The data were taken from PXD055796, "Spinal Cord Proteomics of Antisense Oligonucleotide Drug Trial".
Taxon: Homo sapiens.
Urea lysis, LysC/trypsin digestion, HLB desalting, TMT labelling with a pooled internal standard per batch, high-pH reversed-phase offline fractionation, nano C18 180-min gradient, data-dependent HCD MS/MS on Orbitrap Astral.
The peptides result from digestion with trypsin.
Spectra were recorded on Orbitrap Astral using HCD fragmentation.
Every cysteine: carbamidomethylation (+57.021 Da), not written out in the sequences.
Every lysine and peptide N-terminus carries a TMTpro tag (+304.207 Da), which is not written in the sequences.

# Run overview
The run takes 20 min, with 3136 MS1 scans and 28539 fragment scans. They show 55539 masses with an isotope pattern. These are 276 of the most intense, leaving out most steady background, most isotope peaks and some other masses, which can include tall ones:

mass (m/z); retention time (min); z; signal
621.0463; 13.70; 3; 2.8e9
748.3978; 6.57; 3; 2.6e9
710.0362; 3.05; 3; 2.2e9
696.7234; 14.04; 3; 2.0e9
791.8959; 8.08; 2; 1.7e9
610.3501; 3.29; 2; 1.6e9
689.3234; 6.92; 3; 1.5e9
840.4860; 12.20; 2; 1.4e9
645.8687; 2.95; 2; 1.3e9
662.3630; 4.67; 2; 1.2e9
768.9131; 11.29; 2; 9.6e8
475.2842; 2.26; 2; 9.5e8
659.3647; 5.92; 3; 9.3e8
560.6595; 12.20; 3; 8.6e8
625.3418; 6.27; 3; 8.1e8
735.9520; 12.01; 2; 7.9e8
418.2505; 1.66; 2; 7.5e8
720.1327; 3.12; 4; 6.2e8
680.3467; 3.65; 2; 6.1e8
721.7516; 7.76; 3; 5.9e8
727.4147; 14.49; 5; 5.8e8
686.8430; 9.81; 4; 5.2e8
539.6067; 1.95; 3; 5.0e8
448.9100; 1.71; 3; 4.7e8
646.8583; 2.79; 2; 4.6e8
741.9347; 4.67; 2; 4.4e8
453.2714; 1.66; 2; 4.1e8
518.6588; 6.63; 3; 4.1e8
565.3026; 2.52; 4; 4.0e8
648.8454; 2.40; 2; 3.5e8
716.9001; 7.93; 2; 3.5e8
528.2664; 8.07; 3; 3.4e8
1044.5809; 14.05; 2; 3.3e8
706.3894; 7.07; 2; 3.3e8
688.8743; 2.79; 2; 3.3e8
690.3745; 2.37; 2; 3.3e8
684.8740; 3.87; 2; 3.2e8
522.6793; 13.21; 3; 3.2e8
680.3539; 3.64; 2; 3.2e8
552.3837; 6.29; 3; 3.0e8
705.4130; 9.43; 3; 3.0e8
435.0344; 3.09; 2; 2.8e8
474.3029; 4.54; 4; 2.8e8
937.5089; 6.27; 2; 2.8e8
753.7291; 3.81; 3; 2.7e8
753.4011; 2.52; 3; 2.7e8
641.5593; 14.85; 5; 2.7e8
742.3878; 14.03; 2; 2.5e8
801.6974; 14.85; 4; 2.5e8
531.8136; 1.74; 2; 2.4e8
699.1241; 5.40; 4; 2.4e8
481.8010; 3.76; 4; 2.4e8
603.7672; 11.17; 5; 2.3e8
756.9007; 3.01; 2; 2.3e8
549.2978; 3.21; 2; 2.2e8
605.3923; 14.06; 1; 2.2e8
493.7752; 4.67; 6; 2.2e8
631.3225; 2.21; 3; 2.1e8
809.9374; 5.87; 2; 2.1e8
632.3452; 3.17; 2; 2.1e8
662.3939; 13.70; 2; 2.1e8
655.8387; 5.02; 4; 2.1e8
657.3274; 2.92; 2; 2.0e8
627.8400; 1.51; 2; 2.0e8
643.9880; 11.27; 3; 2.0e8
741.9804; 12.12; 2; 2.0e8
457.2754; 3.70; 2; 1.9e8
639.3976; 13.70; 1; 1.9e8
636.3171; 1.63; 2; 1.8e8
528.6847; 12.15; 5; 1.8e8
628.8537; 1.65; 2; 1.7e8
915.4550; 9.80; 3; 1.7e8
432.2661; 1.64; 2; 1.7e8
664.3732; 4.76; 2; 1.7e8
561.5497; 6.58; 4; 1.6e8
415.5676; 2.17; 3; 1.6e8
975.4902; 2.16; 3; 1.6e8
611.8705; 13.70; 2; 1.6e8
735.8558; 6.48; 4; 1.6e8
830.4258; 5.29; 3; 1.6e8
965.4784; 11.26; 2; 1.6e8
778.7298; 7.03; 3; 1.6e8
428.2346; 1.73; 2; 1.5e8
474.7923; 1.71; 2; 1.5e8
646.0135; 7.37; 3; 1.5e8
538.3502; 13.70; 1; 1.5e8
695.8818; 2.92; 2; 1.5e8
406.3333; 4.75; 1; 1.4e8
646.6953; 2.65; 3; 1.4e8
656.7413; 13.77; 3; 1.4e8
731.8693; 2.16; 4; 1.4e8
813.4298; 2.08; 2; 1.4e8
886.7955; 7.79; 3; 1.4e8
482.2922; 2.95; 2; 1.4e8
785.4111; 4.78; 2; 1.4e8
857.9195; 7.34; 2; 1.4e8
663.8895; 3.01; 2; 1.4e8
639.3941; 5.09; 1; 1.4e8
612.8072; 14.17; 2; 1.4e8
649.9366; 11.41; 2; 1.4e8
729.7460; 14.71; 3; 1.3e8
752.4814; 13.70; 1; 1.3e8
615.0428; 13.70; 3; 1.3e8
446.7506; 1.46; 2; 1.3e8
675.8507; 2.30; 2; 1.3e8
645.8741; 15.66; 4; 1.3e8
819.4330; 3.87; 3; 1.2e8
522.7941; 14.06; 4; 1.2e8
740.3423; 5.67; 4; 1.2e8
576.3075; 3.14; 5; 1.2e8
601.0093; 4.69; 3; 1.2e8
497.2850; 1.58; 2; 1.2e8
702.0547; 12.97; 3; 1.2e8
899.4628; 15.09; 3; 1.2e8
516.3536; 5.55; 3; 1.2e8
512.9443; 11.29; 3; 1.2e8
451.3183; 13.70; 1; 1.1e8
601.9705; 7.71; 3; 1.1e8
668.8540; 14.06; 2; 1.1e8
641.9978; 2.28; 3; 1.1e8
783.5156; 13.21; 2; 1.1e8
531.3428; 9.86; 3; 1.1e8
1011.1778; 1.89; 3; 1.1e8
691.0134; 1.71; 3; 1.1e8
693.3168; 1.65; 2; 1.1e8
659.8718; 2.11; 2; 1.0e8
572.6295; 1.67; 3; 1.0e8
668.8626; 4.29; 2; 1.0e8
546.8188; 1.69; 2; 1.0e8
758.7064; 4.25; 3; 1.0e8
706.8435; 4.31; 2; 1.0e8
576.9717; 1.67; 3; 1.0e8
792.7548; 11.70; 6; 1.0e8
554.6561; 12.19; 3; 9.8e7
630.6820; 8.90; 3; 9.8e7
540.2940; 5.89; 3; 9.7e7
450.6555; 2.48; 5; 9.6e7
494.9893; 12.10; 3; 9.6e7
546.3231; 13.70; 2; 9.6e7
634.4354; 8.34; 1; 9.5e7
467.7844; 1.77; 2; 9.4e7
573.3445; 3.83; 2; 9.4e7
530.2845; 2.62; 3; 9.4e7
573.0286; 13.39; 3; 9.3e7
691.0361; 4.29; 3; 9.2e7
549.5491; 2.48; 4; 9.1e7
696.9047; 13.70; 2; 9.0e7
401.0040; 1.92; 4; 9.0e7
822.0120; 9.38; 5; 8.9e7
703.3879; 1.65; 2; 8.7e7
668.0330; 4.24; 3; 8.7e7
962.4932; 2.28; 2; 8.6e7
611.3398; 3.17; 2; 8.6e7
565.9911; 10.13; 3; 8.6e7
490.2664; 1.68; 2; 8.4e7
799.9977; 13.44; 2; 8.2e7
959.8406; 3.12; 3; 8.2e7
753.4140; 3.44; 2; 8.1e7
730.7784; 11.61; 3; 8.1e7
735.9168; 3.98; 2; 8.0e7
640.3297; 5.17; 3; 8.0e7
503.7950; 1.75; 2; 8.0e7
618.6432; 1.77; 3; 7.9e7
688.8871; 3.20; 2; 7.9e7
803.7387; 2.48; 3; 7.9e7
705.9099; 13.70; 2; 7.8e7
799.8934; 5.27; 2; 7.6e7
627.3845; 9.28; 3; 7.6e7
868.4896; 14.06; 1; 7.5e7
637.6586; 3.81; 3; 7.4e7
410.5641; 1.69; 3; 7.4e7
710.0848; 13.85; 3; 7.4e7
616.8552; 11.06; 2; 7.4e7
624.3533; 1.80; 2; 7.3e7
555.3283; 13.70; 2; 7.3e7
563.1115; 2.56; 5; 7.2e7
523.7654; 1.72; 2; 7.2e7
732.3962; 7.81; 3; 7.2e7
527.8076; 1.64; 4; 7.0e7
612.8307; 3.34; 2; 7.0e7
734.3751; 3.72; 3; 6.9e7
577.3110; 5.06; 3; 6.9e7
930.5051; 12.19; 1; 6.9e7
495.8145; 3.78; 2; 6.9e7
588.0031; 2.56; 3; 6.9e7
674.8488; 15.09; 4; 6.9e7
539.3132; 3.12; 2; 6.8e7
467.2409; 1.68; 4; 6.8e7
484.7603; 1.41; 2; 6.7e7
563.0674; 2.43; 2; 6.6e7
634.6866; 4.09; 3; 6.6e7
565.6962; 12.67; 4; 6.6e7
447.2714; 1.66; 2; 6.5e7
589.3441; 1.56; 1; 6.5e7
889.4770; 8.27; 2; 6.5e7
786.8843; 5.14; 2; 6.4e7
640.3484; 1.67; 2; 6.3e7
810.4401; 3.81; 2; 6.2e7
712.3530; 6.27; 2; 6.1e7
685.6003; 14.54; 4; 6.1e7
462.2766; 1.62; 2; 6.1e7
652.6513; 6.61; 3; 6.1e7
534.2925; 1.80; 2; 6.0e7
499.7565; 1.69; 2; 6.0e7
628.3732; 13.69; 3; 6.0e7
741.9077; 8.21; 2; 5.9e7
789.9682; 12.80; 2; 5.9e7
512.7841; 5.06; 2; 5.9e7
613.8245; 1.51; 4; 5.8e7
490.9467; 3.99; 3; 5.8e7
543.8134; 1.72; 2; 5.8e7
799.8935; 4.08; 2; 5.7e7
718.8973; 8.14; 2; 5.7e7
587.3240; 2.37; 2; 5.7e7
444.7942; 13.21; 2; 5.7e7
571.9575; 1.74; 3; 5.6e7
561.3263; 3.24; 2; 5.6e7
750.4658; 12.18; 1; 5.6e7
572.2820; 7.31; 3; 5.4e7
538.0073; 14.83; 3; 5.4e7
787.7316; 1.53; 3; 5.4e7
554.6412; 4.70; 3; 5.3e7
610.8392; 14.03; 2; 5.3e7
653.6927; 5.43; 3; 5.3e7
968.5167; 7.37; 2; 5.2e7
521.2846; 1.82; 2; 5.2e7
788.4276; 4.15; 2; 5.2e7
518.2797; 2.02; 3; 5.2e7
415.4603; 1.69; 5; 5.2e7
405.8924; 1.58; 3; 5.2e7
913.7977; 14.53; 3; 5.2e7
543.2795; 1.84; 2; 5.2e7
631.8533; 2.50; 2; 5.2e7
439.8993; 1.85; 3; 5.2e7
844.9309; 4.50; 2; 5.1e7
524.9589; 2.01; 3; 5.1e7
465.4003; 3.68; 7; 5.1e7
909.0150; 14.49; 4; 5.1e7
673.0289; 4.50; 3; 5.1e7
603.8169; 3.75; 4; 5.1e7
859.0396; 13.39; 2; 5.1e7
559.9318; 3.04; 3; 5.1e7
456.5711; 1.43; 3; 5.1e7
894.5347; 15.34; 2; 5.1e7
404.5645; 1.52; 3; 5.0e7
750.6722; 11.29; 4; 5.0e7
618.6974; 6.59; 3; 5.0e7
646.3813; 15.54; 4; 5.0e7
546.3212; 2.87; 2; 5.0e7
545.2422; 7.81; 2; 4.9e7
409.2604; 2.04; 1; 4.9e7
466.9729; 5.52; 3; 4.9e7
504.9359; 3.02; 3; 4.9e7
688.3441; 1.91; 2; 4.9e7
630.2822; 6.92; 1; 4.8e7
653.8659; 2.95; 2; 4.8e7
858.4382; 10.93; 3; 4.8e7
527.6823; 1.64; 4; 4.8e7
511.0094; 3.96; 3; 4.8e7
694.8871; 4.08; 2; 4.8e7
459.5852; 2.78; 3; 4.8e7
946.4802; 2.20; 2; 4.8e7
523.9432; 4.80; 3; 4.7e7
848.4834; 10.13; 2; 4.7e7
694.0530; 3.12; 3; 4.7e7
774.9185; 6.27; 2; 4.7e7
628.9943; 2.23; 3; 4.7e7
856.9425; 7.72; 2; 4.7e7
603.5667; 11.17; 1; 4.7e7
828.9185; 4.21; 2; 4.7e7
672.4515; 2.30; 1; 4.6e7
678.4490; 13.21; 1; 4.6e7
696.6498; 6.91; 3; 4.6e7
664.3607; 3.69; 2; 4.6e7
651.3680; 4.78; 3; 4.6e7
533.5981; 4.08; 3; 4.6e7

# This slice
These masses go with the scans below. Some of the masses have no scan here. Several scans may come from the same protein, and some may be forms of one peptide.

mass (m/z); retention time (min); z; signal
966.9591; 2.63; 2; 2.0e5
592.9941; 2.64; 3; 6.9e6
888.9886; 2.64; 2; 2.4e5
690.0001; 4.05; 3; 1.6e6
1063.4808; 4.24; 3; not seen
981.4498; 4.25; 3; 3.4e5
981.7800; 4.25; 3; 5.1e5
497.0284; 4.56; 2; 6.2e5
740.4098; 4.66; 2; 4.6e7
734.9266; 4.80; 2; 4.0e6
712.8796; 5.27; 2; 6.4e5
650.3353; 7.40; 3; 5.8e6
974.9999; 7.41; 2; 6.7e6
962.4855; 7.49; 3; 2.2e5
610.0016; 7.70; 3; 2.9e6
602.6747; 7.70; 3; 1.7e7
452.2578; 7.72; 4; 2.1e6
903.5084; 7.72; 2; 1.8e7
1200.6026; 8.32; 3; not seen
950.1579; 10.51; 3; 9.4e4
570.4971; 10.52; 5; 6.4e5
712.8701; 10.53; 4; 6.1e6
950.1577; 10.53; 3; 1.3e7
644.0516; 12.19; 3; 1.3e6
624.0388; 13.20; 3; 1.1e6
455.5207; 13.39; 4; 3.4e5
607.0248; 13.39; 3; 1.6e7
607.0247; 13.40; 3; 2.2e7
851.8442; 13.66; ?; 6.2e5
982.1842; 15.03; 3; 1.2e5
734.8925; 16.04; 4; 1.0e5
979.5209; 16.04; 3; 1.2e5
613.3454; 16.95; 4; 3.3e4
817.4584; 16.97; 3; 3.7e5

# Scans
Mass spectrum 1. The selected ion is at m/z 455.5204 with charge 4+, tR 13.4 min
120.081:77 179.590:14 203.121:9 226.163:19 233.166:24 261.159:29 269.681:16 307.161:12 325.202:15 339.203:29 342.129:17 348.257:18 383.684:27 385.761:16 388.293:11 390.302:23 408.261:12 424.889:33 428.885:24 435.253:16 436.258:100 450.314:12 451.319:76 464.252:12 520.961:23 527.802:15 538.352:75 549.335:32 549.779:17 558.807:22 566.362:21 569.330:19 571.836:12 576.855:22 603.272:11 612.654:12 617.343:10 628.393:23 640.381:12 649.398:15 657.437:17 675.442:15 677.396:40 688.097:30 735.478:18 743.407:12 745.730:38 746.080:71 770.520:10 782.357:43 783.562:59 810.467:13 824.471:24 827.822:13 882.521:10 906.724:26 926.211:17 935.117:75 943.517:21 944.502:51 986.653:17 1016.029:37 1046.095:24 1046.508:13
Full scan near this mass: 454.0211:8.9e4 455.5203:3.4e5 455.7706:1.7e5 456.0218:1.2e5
Assignment: MLQFISSGLSK (99%)
Protein: Aconitate hydratase, mitochondrial (ACO2, Q99798)
Peak assignments:
m/z 120.081: immonium F
m/z 226.163: y1++
m/z 269.681: y2++
m/z 408.261: a1
m/z 436.258: b1
m/z 451.319: y1
m/z 538.352: y2
m/z 549.335: b2
m/z 571.836: y8++
m/z 649.398: a3
m/z 677.396: b3
m/z 824.471: b4
m/z 882.521: y6

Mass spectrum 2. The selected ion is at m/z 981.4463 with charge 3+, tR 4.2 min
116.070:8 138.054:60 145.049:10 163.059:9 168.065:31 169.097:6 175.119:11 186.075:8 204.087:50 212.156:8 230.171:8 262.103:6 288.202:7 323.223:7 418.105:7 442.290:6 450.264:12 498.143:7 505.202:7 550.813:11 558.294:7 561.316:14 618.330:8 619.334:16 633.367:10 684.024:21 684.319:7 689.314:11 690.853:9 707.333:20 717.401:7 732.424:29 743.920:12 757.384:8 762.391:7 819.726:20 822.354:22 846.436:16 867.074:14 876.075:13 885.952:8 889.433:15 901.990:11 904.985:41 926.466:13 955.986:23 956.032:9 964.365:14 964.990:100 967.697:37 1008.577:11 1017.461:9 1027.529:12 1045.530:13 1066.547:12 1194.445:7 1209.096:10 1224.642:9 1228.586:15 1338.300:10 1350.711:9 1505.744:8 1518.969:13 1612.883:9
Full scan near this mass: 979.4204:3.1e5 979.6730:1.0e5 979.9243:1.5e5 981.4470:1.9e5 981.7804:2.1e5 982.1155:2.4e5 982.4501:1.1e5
Assignment: QEGILYVDGASN(+1216.42)R (90%)
Protein: Laminin subunit alpha-2 (LAMA2, P24043)
Peak assignments:
m/z 138.054: HexNAc fragment oxonium
m/z 168.065: HexNAc-2H2O oxonium
m/z 175.119: y1
m/z 186.075: HexNAc-H2O oxonium
m/z 204.087: HexNAc oxonium
m/z 619.334: b3
m/z 732.424: b4
m/z 964.990: Y1++
m/z 1008.577: b6
m/z 1066.547: Y2++
m/z 1228.586: Y4++
m/z 1350.711: b10

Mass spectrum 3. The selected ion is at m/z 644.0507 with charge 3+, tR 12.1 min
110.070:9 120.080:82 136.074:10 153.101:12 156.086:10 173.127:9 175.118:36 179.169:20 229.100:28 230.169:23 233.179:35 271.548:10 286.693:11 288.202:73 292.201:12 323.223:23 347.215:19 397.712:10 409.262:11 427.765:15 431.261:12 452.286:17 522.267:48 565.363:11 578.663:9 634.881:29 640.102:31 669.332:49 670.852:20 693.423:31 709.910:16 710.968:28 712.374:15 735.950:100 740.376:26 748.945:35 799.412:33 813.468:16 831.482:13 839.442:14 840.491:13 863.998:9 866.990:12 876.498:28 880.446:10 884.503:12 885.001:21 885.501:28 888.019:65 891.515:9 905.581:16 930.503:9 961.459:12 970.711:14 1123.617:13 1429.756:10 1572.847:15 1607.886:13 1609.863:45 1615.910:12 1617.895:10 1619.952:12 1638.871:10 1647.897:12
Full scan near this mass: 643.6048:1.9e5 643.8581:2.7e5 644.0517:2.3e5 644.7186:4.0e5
Assignment: EFMTVLANLKR (85%)
Protein: Laminin subunit alpha-2 (LAMA2, P24043)
Peak assignments:
m/z 120.080: immonium F
m/z 175.118: y1
m/z 409.262: y4-NH3++
m/z 712.374: b3
m/z 748.945: y10++
m/z 905.581: y5

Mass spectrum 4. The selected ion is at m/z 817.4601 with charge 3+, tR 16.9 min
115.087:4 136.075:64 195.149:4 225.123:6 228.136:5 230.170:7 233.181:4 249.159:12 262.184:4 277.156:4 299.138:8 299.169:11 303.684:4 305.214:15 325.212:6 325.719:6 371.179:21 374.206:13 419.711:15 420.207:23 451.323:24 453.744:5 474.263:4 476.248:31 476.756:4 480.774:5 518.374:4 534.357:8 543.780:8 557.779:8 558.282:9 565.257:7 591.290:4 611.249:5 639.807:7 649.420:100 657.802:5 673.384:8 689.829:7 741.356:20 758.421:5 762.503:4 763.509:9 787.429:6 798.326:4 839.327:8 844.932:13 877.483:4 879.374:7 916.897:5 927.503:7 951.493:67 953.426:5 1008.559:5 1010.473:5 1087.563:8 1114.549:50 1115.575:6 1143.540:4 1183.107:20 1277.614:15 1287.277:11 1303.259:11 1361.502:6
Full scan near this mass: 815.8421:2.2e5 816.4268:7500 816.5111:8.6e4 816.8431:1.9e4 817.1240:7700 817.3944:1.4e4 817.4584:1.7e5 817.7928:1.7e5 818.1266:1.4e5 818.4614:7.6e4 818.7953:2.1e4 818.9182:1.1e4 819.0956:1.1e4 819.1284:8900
Assignment: EFCPLYYLLNAIPTK (99%)
Protein: Tectonin beta-propeller repeat-containing protein 2 (TECPR2, O15040)
Peak assignments:
m/z 136.075: immonium Y
m/z 228.136: internal LN
m/z 249.159: internal LY-CO
m/z 277.156: internal LY
m/z 299.169: internal LNA
m/z 305.214: cleaved tag
m/z 325.212: y3++
m/z 374.206: internal PLY
m/z 451.323: y1
m/z 534.357: y2-H2O
m/z 649.420: y3
m/z 741.356: b3
m/z 762.503: y4
m/z 951.493: b5
m/z 1114.549: b6
m/z 1277.614: b7

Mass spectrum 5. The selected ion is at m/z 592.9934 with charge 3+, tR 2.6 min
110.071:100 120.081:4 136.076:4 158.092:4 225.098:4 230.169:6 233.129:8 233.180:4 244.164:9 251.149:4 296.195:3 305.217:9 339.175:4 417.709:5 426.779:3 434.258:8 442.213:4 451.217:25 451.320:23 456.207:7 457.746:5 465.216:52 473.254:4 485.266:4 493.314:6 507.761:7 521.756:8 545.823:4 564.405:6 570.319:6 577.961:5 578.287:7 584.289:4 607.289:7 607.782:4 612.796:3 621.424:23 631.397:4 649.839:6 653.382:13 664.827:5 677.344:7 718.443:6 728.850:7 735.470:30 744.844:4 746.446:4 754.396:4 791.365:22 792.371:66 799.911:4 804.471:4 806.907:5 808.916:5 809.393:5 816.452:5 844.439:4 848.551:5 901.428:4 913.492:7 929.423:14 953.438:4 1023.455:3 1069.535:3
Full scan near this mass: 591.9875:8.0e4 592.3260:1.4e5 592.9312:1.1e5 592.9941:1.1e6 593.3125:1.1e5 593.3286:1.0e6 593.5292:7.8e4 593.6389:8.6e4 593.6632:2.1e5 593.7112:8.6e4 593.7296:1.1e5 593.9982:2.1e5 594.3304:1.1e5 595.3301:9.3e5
Assignment: ENEDHLNGLK (99%)
Protein: Laminin subunit alpha-2 (LAMA2, P24043)
Peak assignments:
m/z 110.071: immonium H
m/z 251.149: internal HL
m/z 305.217: cleaved tag
m/z 434.258: b1
m/z 451.320: y1
m/z 456.207: b5-H2O++
m/z 465.216: b5++
m/z 493.314: y6++
m/z 521.756: b6++
m/z 564.405: y2
m/z 607.289: b8++
m/z 621.424: y3
m/z 677.344: b3
m/z 718.443: y4-NH3
m/z 735.470: y4
m/z 792.371: b4
m/z 848.551: y5
m/z 901.428: a5
m/z 929.423: b5

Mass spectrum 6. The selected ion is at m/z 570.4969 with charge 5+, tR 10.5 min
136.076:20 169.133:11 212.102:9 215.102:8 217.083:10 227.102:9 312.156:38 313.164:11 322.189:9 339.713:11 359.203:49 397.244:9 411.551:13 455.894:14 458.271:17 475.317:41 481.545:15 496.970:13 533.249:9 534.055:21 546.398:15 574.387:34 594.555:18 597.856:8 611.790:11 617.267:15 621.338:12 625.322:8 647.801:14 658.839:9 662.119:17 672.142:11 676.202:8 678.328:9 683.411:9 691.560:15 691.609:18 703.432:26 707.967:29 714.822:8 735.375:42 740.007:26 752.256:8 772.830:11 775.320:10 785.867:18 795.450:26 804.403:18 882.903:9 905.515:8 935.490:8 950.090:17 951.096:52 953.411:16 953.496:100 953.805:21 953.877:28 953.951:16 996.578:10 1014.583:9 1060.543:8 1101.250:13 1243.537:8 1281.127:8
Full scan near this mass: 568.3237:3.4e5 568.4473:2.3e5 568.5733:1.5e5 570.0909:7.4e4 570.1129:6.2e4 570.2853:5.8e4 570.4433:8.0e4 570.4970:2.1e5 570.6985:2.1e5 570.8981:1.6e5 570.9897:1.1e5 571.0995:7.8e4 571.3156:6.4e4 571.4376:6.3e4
Assignment: GLVEPVDVVDNADGTQTVNYVPSR (90%)
Protein: Filamin-A (FLNA, P21333)
Peak assignments:
m/z 136.076: immonium Y
m/z 312.156: internal PVD
m/z 359.203: y3
m/z 458.271: y4
m/z 475.317: b2
m/z 546.398: a3
m/z 574.387: b3
m/z 621.338: y5
m/z 625.322: internal PVDVVD
m/z 703.432: b4
m/z 735.375: y6
m/z 935.490: y8
m/z 996.578: b7-H2O
m/z 1014.583: b7

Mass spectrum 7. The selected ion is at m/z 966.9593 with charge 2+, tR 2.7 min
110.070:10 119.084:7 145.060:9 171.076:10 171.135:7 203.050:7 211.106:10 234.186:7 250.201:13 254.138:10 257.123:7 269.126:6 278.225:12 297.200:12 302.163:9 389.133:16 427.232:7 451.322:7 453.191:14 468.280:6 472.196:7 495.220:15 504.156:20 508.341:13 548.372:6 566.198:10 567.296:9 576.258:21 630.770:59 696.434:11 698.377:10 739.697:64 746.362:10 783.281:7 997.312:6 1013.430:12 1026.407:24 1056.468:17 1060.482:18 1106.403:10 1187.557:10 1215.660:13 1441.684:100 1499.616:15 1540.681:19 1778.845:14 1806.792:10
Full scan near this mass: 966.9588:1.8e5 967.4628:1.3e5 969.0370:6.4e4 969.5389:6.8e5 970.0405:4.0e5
Assignment: YYDSGEDTSCK (90%)
Protein: Myotubularin-related protein 13 (SBF2, Q86WG5)
Peak assignments:
m/z 451.322: y1
m/z 468.280: b1
m/z 698.377: y3
m/z 746.362: b3
m/z 1187.557: y8

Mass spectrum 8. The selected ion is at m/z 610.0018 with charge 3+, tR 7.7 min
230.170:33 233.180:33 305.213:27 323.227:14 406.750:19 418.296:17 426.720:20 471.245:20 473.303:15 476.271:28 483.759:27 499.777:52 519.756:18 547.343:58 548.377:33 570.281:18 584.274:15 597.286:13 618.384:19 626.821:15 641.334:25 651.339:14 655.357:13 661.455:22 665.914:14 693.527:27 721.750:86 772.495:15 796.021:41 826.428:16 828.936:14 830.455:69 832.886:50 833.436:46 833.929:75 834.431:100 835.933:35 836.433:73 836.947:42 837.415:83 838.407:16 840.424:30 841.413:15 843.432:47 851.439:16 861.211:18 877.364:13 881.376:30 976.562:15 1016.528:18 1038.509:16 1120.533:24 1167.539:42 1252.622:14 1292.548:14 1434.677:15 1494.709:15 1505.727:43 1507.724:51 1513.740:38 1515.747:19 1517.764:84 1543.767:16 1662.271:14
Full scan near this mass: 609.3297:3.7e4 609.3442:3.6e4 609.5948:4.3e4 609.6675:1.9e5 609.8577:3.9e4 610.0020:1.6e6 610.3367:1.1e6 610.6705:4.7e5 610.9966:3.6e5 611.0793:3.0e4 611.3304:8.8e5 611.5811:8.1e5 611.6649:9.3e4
Assignment: LEAPDADELPK with a sodium ion in place of a proton (+21.982 Da); the site is not settled (90%)
Protein: Aconitate hydratase, mitochondrial (ACO2, Q99798)
Peak assignments:
m/z 305.213: cleaved tag
m/z 406.750: y4++
m/z 418.296: b1
m/z 499.777: y6++
m/z 547.343: b2
m/z 548.377: y2
m/z 618.384: b3
m/z 641.334: y9++
m/z 661.455: y3
m/z 830.455: b5
m/z 1016.528: b7
m/z 1167.539: b8

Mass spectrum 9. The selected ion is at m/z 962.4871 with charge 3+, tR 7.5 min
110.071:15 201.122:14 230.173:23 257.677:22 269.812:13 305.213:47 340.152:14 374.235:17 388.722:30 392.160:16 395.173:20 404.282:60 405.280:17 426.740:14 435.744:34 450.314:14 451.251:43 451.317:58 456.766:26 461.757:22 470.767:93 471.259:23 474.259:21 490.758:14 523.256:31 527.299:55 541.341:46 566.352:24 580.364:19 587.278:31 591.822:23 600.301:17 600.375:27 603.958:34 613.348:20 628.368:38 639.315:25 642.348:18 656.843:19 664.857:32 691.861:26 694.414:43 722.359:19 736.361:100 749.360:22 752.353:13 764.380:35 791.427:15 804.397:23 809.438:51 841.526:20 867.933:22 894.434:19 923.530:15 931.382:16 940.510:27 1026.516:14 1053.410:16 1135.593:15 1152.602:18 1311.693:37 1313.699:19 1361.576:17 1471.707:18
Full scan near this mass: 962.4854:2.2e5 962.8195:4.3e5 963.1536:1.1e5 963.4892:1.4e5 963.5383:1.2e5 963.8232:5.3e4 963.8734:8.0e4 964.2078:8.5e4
Assignment: VHSPSGALEECYVTEIDQDK (99%)
Protein: Filamin-A (FLNA, P21333)
Peak assignments:
m/z 110.071: immonium H
m/z 201.122: internal VT
m/z 305.213: cleaved tag
m/z 404.282: b1
m/z 451.317: y1
m/z 461.757: y5++
m/z 470.767: b7++
m/z 527.299: b8++
m/z 541.341: b2
m/z 566.352: y2
m/z 591.822: b9++
m/z 600.375: a3
m/z 628.368: b3
m/z 694.414: y3
m/z 736.361: b11++
m/z 791.427: y4-H2O
m/z 809.438: y4
m/z 940.510: b7
m/z 1135.593: y7-NH3
m/z 1152.602: y7
m/z 1311.693: b10
m/z 1471.707: b11

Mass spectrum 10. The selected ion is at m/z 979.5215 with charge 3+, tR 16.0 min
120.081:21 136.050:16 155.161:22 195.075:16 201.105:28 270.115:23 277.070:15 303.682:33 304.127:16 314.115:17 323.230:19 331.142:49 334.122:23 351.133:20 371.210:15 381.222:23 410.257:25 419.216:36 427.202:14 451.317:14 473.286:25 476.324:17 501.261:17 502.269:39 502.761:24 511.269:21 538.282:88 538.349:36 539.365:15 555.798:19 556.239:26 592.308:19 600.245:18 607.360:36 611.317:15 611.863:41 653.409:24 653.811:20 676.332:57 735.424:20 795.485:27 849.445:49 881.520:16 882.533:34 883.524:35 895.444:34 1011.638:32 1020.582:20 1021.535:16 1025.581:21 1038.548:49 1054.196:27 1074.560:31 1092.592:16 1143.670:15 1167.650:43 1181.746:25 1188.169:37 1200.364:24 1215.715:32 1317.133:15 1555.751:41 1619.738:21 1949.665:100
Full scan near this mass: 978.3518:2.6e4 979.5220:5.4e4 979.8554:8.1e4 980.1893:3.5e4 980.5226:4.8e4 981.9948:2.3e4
Compared with scan 1, this peptide measures about 1117.49 Da heavier. The peaks in common include that scan's y1, y2 and y6.
Assignment: VAMQDATAQMAMLQFISSGLSK (90%)
Protein: Aconitate hydratase, mitochondrial (ACO2, Q99798)
Peak assignments:
m/z 120.081: immonium F
m/z 451.317: y1
m/z 538.349: y2
m/z 795.485: y5
m/z 849.445: b5
m/z 882.533: y6
m/z 1021.535: b7
m/z 1074.560: b8-H2O

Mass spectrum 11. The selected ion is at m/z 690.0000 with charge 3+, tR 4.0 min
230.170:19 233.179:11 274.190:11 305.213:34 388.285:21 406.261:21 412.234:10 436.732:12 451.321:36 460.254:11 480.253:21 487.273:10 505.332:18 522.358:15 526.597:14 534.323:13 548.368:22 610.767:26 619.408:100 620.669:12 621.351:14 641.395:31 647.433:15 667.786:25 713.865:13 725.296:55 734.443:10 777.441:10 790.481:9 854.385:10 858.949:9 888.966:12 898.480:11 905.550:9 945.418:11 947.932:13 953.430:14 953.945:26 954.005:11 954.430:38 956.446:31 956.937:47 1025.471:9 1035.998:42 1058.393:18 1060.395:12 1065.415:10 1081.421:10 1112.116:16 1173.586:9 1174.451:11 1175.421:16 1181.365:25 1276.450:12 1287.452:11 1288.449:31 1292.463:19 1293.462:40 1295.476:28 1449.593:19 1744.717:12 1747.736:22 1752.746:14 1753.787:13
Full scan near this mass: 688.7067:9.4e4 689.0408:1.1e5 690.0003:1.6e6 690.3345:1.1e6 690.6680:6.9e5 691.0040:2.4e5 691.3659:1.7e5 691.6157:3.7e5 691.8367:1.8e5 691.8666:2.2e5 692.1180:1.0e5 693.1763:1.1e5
Assignment: TQSPCFGDDDPAK with a sodium ion in place of a proton (+21.982 Da) (unlocalised) (90%)
Protein: Secernin-1 (SCRN1, Q12765)
Peak assignments:
m/z 305.213: cleaved tag
m/z 406.261: b1
m/z 451.321: y1
m/z 505.332: y2-NH3
m/z 522.358: y2
m/z 534.323: b2
m/z 619.408: y3
m/z 621.351: b3
m/z 734.443: y4
m/z 1025.471: y7-H2O
m/z 1449.593: b10

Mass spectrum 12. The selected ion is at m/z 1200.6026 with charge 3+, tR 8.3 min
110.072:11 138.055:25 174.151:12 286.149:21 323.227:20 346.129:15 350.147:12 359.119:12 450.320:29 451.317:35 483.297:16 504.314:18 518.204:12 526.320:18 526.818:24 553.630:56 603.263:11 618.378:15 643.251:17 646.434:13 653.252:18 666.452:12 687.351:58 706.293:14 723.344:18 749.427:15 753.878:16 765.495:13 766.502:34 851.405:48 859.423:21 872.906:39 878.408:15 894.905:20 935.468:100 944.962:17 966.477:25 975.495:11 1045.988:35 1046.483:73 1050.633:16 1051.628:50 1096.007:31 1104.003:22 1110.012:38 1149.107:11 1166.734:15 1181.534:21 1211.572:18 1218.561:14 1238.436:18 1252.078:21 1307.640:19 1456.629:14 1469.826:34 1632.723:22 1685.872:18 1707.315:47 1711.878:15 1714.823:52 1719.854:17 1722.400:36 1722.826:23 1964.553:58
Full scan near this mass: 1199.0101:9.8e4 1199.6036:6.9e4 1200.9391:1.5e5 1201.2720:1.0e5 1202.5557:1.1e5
Assignment: VNRPGWNEDDDVSVSDESELPTSTTLK picked at isotope +1 (60%)
Protein: Myotubularin-related protein 13 (SBF2, Q86WG5), if the peptide is right
Peak assignments:
m/z 359.119: internal NED
m/z 451.317: y1
m/z 526.320: y7++
m/z 526.818: y7++ isotope
m/z 646.434: a3
m/z 766.502: y4
m/z 851.405: b12++
m/z 935.468: b14-H2O++
m/z 1051.628: y7
m/z 1110.012: b17++
m/z 1711.878: y13

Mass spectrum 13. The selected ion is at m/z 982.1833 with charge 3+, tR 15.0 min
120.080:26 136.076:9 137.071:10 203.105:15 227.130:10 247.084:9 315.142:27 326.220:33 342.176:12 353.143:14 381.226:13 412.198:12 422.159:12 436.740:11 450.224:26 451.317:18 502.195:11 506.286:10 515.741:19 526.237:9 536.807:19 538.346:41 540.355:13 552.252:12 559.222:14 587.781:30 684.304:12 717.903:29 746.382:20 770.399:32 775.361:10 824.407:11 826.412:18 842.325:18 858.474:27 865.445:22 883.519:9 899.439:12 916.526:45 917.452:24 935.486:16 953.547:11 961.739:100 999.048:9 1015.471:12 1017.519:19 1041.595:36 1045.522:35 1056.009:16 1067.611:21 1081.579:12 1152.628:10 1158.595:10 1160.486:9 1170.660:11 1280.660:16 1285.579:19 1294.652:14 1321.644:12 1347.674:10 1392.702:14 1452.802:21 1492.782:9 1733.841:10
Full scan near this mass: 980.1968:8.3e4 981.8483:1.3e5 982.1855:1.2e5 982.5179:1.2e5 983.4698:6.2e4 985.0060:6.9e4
Assignment: AFCSFQIYAVPWQGTMTLSK picked at isotope +1 (99%)
Protein: Cystatin-C (CST3, P01034)
Peak assignments:
m/z 120.080: immonium F
m/z 136.076: immonium Y
m/z 326.220: y3++
m/z 412.198: internal PWQ
m/z 451.317: y1
m/z 538.346: y2
m/z 717.903: y10-H2O++
m/z 883.519: y5
m/z 899.439: b5-H2O
m/z 917.452: b5
m/z 1017.519: a6
m/z 1041.595: y7
m/z 1045.522: b6
m/z 1152.628: y8-NH3
m/z 1158.595: b7
m/z 1321.644: b8
m/z 1392.702: b9
m/z 1452.802: y10

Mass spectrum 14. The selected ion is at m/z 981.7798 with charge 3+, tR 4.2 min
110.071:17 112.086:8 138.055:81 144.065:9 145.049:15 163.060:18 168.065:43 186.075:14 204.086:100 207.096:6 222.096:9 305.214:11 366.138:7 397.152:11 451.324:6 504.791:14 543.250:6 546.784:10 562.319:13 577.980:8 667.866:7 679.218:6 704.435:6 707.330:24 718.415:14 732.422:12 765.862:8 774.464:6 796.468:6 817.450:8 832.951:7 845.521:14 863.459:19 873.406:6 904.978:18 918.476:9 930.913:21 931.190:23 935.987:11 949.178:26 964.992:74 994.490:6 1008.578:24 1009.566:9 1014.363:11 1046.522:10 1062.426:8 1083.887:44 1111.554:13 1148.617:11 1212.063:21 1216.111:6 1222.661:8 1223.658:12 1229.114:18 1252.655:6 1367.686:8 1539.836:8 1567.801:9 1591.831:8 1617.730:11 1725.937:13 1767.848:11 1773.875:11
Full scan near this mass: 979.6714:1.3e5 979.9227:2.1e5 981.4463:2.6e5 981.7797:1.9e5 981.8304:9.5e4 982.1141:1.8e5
Assignment: QEGILYVDGASN(+1216.42)R picked at isotope +1 (90%)
Protein: Laminin subunit alpha-2 (LAMA2, P24043)
Peak assignments:
m/z 112.086: immonium R-NH3
m/z 138.055: HexNAc fragment oxonium
m/z 144.065: HexNAc fragment oxonium
m/z 168.065: HexNAc-2H2O oxonium
m/z 186.075: HexNAc-H2O oxonium
m/z 204.086: HexNAc oxonium
m/z 305.214: cleaved tag
m/z 366.138: HexHexNAc oxonium
m/z 562.319: b2
m/z 732.422: b4
m/z 845.521: b5
m/z 863.459: Y0++
m/z 873.406: Y5+++
m/z 964.992: Y1++
m/z 994.490: y9
m/z 1008.578: b6
m/z 1222.661: b8
m/z 1223.658: b8 isotope
m/z 1725.937: Y0

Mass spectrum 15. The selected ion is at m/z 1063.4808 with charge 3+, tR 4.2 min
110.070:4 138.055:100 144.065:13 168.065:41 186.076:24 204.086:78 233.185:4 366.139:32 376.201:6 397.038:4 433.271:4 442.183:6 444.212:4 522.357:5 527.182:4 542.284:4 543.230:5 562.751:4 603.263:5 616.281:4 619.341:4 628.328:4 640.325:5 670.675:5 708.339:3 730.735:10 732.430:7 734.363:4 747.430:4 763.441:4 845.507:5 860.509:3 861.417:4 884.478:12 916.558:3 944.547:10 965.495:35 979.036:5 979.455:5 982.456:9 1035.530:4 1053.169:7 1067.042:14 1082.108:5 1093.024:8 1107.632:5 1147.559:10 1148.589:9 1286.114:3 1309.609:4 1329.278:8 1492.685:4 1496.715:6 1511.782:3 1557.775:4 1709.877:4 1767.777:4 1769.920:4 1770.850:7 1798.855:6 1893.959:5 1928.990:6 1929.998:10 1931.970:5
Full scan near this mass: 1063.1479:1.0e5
Assignment: QEGILYVDGASN(+1460.53)R picked at isotope +2 (90%)
Protein: Laminin subunit alpha-2 (LAMA2, P24043)
Peak assignments:
m/z 138.055: HexNAc fragment oxonium
m/z 144.065: HexNAc fragment oxonium
m/z 168.065: HexNAc-2H2O oxonium
m/z 186.076: HexNAc-H2O oxonium
m/z 204.086: HexNAc oxonium
m/z 366.139: HexHexNAc oxonium
m/z 376.201: y3
m/z 433.271: b1
m/z 619.341: b3
m/z 732.430: b4
m/z 845.507: b5
m/z 1107.632: b7
m/z 1147.559: y11-NH3
m/z 1309.609: Y5++
m/z 1928.990: Y1
m/z 1929.998: Y1 isotope

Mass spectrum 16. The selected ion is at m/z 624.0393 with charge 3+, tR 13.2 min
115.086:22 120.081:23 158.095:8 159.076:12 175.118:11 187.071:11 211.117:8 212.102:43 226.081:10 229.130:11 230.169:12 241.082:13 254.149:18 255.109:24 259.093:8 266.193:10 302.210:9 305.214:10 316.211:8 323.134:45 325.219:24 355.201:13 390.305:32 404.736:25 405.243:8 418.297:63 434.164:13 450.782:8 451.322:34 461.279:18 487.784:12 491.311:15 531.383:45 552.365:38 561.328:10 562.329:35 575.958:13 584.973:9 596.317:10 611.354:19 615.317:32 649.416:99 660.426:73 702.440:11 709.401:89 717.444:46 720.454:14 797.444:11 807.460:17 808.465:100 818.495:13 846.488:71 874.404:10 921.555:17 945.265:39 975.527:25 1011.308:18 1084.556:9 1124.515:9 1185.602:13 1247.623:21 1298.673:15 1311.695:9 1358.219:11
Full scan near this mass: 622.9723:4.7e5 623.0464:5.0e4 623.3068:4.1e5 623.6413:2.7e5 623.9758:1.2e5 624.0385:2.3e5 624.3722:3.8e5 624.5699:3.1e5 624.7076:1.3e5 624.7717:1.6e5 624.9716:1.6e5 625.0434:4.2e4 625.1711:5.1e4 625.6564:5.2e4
Assignment: WAFVLASAAPTK (99%)
Protein: Tectonin beta-propeller repeat-containing protein 2 (TECPR2, O15040)
Peak assignments:
m/z 120.081: immonium F
m/z 305.214: cleaved tag
m/z 316.211: y3-H2O++
m/z 325.219: y3++
m/z 451.322: y1
m/z 552.365: y2
m/z 562.329: b2
m/z 649.416: y3
m/z 702.440: y4-H2O
m/z 709.401: b3
m/z 720.454: y4
m/z 808.465: b4
m/z 921.555: b5

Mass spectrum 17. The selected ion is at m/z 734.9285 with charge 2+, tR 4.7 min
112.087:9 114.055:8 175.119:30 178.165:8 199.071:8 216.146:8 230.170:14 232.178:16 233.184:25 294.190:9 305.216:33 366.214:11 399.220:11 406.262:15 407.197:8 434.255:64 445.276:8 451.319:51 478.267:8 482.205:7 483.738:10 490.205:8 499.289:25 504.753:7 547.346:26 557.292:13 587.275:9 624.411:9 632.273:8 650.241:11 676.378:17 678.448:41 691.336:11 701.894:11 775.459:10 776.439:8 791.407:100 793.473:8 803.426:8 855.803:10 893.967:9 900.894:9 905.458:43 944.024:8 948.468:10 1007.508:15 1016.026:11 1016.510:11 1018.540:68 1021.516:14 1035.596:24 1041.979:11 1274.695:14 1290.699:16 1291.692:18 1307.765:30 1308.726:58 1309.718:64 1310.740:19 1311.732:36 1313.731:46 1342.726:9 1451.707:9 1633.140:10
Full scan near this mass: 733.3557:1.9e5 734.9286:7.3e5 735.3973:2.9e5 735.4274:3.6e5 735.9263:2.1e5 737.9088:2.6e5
Assignment: ELEDNLK (95%)
Protein: Laminin subunit alpha-2 (LAMA2, P24043)
Peak assignments:
m/z 305.216: cleaved tag
m/z 406.262: a1
m/z 434.255: b1
m/z 451.319: y1
m/z 547.346: b2
m/z 676.378: b3
m/z 678.448: y3
m/z 775.459: y4-H2O
m/z 776.439: y4-NH3
m/z 791.407: b4
m/z 793.473: y4
m/z 905.458: b5
m/z 1018.540: b6
m/z 1035.596: y6

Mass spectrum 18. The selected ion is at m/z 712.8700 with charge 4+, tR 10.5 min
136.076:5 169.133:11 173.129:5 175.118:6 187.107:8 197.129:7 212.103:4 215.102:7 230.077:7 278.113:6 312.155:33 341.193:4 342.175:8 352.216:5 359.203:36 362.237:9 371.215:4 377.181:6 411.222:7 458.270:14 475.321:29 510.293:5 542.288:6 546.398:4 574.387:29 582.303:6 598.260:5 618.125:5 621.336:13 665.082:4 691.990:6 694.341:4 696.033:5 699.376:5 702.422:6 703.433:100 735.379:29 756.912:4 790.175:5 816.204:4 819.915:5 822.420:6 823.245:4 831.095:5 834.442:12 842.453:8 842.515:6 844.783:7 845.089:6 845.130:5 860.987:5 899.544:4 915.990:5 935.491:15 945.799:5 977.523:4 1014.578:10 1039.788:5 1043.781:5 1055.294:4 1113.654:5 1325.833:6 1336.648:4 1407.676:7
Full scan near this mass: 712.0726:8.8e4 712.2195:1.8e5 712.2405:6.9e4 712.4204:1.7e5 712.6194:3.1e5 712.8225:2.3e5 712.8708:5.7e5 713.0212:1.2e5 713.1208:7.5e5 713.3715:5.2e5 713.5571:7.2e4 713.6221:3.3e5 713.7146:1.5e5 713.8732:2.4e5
The same neutral mass as scan 6, at another charge and at about the same time. Shared peaks include scan 6's b3, b4, b7, y3, y4, y5, y6 and y8.
Assignment: GLVEPVDVVDNADGTQTVNYVPSR (99%)
Protein: Filamin-A (FLNA, P21333)
Peak assignments:
m/z 136.076: immonium Y
m/z 169.133: internal PV-CO
m/z 175.118: y1
m/z 187.107: internal VD-CO
m/z 197.129: internal PV
m/z 215.102: internal VD
m/z 230.077: internal DN
m/z 278.113: internal NY
m/z 312.155: internal PVD
m/z 341.193: y3-H2O
m/z 342.175: y3-NH3
m/z 359.203: y3
m/z 362.237: b1
m/z 377.181: internal VNY
m/z 411.222: internal PVDV
m/z 458.270: y4
m/z 475.321: b2
m/z 510.293: internal PVDVV
m/z 546.398: a3
m/z 574.387: b3
m/z 621.336: y5
m/z 703.433: b4
m/z 735.379: y6
m/z 834.442: y7
m/z 899.544: b6
m/z 935.491: y8
m/z 1014.578: b7
m/z 1113.654: b8
m/z 1336.648: y12
m/z 1407.676: y13

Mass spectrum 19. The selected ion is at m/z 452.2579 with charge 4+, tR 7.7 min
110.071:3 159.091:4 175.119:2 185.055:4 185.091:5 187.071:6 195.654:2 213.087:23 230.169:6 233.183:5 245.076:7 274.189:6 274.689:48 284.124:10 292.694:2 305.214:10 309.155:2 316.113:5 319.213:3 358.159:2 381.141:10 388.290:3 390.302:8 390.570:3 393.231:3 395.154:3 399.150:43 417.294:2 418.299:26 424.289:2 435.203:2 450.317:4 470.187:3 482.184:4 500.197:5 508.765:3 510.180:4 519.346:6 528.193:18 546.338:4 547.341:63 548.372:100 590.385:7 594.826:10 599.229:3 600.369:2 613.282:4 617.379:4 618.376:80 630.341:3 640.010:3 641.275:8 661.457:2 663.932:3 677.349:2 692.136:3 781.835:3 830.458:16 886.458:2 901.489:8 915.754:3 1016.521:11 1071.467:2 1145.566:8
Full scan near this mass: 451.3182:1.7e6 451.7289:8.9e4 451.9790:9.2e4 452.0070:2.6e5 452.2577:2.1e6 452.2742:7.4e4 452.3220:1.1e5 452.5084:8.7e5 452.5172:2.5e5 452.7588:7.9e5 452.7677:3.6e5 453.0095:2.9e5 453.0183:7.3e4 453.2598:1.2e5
Compared with scan 8, the neutral mass is about 21.98 Da lighter. The peaks in common include scan 8's b1, b2, b3, b5, b7, y2 and y3. Shifted by that mass, divided by the ion's charge: scan 8's b8 to 1145.566, y9++ to 630.341.
Assignment: LEAPDADELPK (99%)
Protein: Aconitate hydratase, mitochondrial (ACO2, Q99798)
Peak assignments:
m/z 185.091: internal PD-CO
m/z 187.071: internal DA
m/z 213.087: internal PD
m/z 245.076: internal DE
m/z 274.689: y2++
m/z 284.124: internal APD
m/z 305.214: cleaved tag
m/z 316.113: internal ADE
m/z 358.159: internal DEL
m/z 390.302: a1
m/z 399.150: internal PDAD
m/z 418.299: b1
m/z 519.346: a2
m/z 528.193: internal PDADE
m/z 547.341: b2
m/z 548.372: y2
m/z 590.385: a3
m/z 594.826: y8++
m/z 600.369: b3-H2O
m/z 618.376: b3
m/z 630.341: y9++
m/z 641.275: internal PDADEL
m/z 661.457: y3
m/z 830.458: b5
m/z 901.489: b6
m/z 1016.521: b7
m/z 1145.566: b8

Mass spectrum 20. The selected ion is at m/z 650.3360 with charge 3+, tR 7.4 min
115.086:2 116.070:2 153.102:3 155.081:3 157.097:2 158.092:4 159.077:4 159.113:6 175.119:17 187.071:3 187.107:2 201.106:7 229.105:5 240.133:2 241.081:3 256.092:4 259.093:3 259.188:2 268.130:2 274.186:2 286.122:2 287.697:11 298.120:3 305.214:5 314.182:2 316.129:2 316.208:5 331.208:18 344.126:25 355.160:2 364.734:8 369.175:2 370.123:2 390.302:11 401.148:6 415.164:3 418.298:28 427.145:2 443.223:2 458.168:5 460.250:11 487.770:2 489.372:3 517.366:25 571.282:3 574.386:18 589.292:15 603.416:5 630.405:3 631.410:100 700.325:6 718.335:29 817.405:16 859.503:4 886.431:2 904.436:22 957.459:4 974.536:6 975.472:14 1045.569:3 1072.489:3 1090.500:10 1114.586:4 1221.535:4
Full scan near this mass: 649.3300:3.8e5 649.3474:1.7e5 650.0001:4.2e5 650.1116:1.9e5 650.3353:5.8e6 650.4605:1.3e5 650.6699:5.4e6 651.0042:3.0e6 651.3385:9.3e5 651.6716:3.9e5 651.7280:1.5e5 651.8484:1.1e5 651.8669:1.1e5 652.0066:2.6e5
Assignment: LVGGPMDASVEEEGVR (99%)
Protein: Cystatin-C (CST3, P01034)
Peak assignments:
m/z 155.081: internal GP
m/z 157.097: internal VG
m/z 158.092: y1-NH3
m/z 159.077: internal AS
m/z 159.113: internal SV-CO
m/z 175.119: y1
m/z 187.071: internal DA
m/z 187.107: internal SV
m/z 241.081: internal EE-H2O
m/z 259.093: internal EE
m/z 274.186: y2
m/z 286.122: internal GPM
m/z 305.214: cleaved tag
m/z 314.182: y3-NH3
m/z 331.208: y3
m/z 344.126: internal PMD
m/z 390.302: a1
m/z 401.148: internal GPMD
m/z 415.164: internal PMDA
m/z 418.298: b1
m/z 443.223: y4-NH3
m/z 460.250: y4
m/z 489.372: a2
m/z 517.366: b2
m/z 571.282: y5-H2O
m/z 574.386: b3
m/z 589.292: y5
m/z 603.416: a4
m/z 631.410: b4
m/z 700.325: y6-H2O
m/z 718.335: y6
m/z 817.405: y7
m/z 859.503: b6
m/z 886.431: y8-H2O
m/z 904.436: y8
m/z 957.459: y9-H2O
m/z 974.536: b7
m/z 975.472: y9
m/z 1045.569: b8
m/z 1072.489: y10-H2O
m/z 1090.500: y10
m/z 1114.586: b9-H2O
m/z 1221.535: y11

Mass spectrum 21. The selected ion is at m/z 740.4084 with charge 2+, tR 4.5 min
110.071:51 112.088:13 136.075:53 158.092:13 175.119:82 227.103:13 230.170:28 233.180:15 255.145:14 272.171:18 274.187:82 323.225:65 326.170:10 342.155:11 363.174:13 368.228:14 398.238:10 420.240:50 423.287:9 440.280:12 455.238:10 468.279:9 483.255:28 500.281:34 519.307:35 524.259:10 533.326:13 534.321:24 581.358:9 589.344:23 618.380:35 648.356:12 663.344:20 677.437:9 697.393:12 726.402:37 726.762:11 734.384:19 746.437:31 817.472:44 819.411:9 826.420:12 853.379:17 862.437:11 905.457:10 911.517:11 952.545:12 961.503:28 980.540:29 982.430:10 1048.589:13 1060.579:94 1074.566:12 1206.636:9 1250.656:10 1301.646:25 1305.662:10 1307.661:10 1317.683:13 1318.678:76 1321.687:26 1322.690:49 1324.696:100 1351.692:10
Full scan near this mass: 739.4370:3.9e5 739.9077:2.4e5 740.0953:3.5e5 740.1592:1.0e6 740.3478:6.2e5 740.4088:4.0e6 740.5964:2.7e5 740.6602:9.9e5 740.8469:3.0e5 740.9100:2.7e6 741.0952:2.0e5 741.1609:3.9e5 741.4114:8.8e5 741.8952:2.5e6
Assignment: DVVQAYPEVR (99%)
Protein: ATP-dependent RNA helicase A (DHX9, Q08211)
Peak assignments:
m/z 112.088: immonium R-NH3
m/z 136.075: immonium Y
m/z 158.092: y1-NH3
m/z 175.119: y1
m/z 227.103: internal PE
m/z 274.187: y2
m/z 326.170: internal PEV
m/z 398.238: internal VVQA
m/z 420.240: b1
m/z 483.255: y4-NH3
m/z 500.281: y4
m/z 519.307: b2
m/z 618.380: b3
m/z 663.344: y5
m/z 734.384: y6
m/z 746.437: b4
m/z 817.472: b5
m/z 862.437: y7
m/z 952.545: a6
m/z 961.503: y8
m/z 980.540: b6
m/z 1060.579: y9
m/z 1206.636: b8

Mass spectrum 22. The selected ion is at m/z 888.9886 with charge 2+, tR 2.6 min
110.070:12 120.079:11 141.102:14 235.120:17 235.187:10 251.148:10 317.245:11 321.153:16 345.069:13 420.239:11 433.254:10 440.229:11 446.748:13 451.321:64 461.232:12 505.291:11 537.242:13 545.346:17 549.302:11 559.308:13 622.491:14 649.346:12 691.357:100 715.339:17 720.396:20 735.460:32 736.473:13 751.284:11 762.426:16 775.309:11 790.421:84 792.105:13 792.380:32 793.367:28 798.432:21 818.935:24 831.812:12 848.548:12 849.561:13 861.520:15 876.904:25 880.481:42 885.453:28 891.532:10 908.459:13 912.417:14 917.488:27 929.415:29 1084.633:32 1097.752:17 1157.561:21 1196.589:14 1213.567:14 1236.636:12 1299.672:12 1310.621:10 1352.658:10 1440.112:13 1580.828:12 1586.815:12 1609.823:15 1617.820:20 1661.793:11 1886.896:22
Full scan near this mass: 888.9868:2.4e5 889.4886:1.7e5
Same neutral mass as scan 5, at another charge and at about the same time. The peaks in common include that scan's b4, b5, y1, y4 and y5.
Assignment: ENEDHLNGLK (98%)
Protein: Laminin subunit alpha-2 (LAMA2, P24043)
Peak assignments:
m/z 110.070: immonium H
m/z 451.321: y1
m/z 649.346: a3
m/z 735.460: y4
m/z 792.380: b4
m/z 848.548: y5
m/z 880.481: precursor-NH3++
m/z 912.417: b5-NH3
m/z 929.415: b5
m/z 1213.567: b8

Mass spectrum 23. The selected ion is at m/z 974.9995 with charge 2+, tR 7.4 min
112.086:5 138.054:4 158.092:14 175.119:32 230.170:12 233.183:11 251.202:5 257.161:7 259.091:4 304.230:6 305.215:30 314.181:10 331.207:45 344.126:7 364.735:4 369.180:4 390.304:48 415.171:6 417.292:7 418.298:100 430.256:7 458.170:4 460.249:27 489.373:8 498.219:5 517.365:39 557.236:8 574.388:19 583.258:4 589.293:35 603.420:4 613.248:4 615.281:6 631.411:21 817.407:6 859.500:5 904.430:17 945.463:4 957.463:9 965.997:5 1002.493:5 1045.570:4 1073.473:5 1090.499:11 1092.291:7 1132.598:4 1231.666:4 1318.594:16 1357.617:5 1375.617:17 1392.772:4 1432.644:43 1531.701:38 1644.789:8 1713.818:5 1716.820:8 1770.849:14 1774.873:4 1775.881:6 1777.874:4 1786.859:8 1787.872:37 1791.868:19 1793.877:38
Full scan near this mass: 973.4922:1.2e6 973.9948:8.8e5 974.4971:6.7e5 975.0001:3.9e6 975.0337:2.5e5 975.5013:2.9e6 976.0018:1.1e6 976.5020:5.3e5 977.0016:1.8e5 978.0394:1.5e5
The same neutral mass as scan 20, at another charge and at about the same time. Shared peaks include that scan's b8, y1, y3, y4, y5, y7, y8 and y10.
Assignment: LVGGPMDASVEEEGVR (99%)
Protein: Cystatin-C (CST3, P01034)
Peak assignments:
m/z 112.086: immonium R-NH3
m/z 158.092: y1-NH3
m/z 175.119: y1
m/z 257.161: y2-NH3
m/z 259.091: internal EE
m/z 305.215: cleaved tag
m/z 314.181: y3-NH3
m/z 331.207: y3
m/z 344.126: internal PMD
m/z 390.304: a1
m/z 418.298: b1
m/z 460.249: y4
m/z 489.373: a2
m/z 517.365: b2
m/z 574.388: b3
m/z 589.293: y5
m/z 631.411: b4
m/z 817.407: y7
m/z 859.500: b6
m/z 904.430: y8
m/z 957.463: y9-H2O
m/z 965.997: precursor-H2O++
m/z 1045.570: b8
m/z 1073.473: y10-NH3
m/z 1090.499: y10
m/z 1132.598: b9
m/z 1231.666: b10
m/z 1318.594: y12
m/z 1357.617: y13-H2O
m/z 1375.617: y13
m/z 1432.644: y14
m/z 1531.701: y15
m/z 1774.873: b15
m/z 1775.881: b15 isotope

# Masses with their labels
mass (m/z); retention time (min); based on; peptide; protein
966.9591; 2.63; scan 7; YYDSGEDTSCK; SBF2
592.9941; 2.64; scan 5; ENEDHLNGLK; LAMA2
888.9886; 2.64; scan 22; ENEDHLNGLK; LAMA2
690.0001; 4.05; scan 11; TQSPCFGDDDPAK with a sodium ion in place of a proton (+21.982 Da) (unlocalised); SCRN1
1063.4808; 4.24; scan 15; QEGILYVDGASN(+1460.53)R picked at isotope +2; LAMA2
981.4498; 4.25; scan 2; QEGILYVDGASN(+1216.42)R; LAMA2
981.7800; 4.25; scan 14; QEGILYVDGASN(+1216.42)R picked at isotope +1; LAMA2
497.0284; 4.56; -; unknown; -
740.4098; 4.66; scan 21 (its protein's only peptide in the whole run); DVVQAYPEVR; DHX9 (rests on one peptide)
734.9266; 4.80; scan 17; ELEDNLK; LAMA2
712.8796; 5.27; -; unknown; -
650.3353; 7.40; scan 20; LVGGPMDASVEEEGVR; CST3
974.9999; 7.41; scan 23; LVGGPMDASVEEEGVR; CST3
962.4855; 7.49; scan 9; VHSPSGALEECYVTEIDQDK; FLNA
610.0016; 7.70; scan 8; LEAPDADELPK and a sodium ion in place of a proton (+21.982 Da), position not fixed by the fragments; ACO2
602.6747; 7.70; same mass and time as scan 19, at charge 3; LEAPDADELPK; ACO2
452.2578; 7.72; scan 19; LEAPDADELPK; ACO2
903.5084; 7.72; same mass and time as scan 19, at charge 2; LEAPDADELPK; ACO2
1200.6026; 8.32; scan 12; VNRPGWNEDDDVSVSDESELPTSTTLK picked at isotope +1 (uncertain); SBF2, if the peptide is right
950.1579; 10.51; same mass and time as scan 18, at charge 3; GLVEPVDVVDNADGTQTVNYVPSR; FLNA
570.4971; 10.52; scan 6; GLVEPVDVVDNADGTQTVNYVPSR; FLNA
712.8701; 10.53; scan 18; GLVEPVDVVDNADGTQTVNYVPSR; FLNA
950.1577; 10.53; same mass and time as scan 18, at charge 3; GLVEPVDVVDNADGTQTVNYVPSR; FLNA
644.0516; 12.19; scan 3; EFMTVLANLKR; LAMA2
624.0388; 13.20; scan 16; WAFVLASAAPTK; TECPR2
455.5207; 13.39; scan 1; MLQFISSGLSK; ACO2
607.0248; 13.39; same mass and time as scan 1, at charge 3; MLQFISSGLSK; ACO2
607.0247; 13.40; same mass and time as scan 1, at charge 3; MLQFISSGLSK; ACO2
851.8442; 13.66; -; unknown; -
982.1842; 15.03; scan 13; AFCSFQIYAVPWQGTMTLSK picked at isotope +1; CST3
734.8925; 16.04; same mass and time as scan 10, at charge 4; VAMQDATAQMAMLQFISSGLSK; ACO2
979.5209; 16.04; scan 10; VAMQDATAQMAMLQFISSGLSK; ACO2
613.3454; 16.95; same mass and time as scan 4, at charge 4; EFCPLYYLLNAIPTK; TECPR2
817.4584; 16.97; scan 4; EFCPLYYLLNAIPTK; TECPR2

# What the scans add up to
- Scans 1, 8, 10 and 19: 3 peptides of Aconitate hydratase, mitochondrial (ACO2, Q99798). These scans cover residues 96-117 and 524-534 of its 780 residues.
- Scans 2, 3, 5, 14, 15, 17 and 22: 4 peptides of Laminin subunit alpha-2 (LAMA2, P24043). These scans cover residues 673-683, 1990-1999, 2118-2124 and 2857-2869 of its 3122 residues.
- Scans 4 and 16: 2 peptides of Tectonin beta-propeller repeat-containing protein 2 (TECPR2, O15040). These scans cover residues 12-26 and 1123-1134 of its 1411 residues.
- Scans 6, 9 and 18: 2 peptides of Filamin-A (FLNA, P21333). These scans cover residues 1492-1515 and 2368-2387 of its 2647 residues.
- Scans 13, 20 and 23: 2 peptides of Cystatin-C (CST3, P01034). These scans cover residues 35-50 and 121-140 of its 146 residues.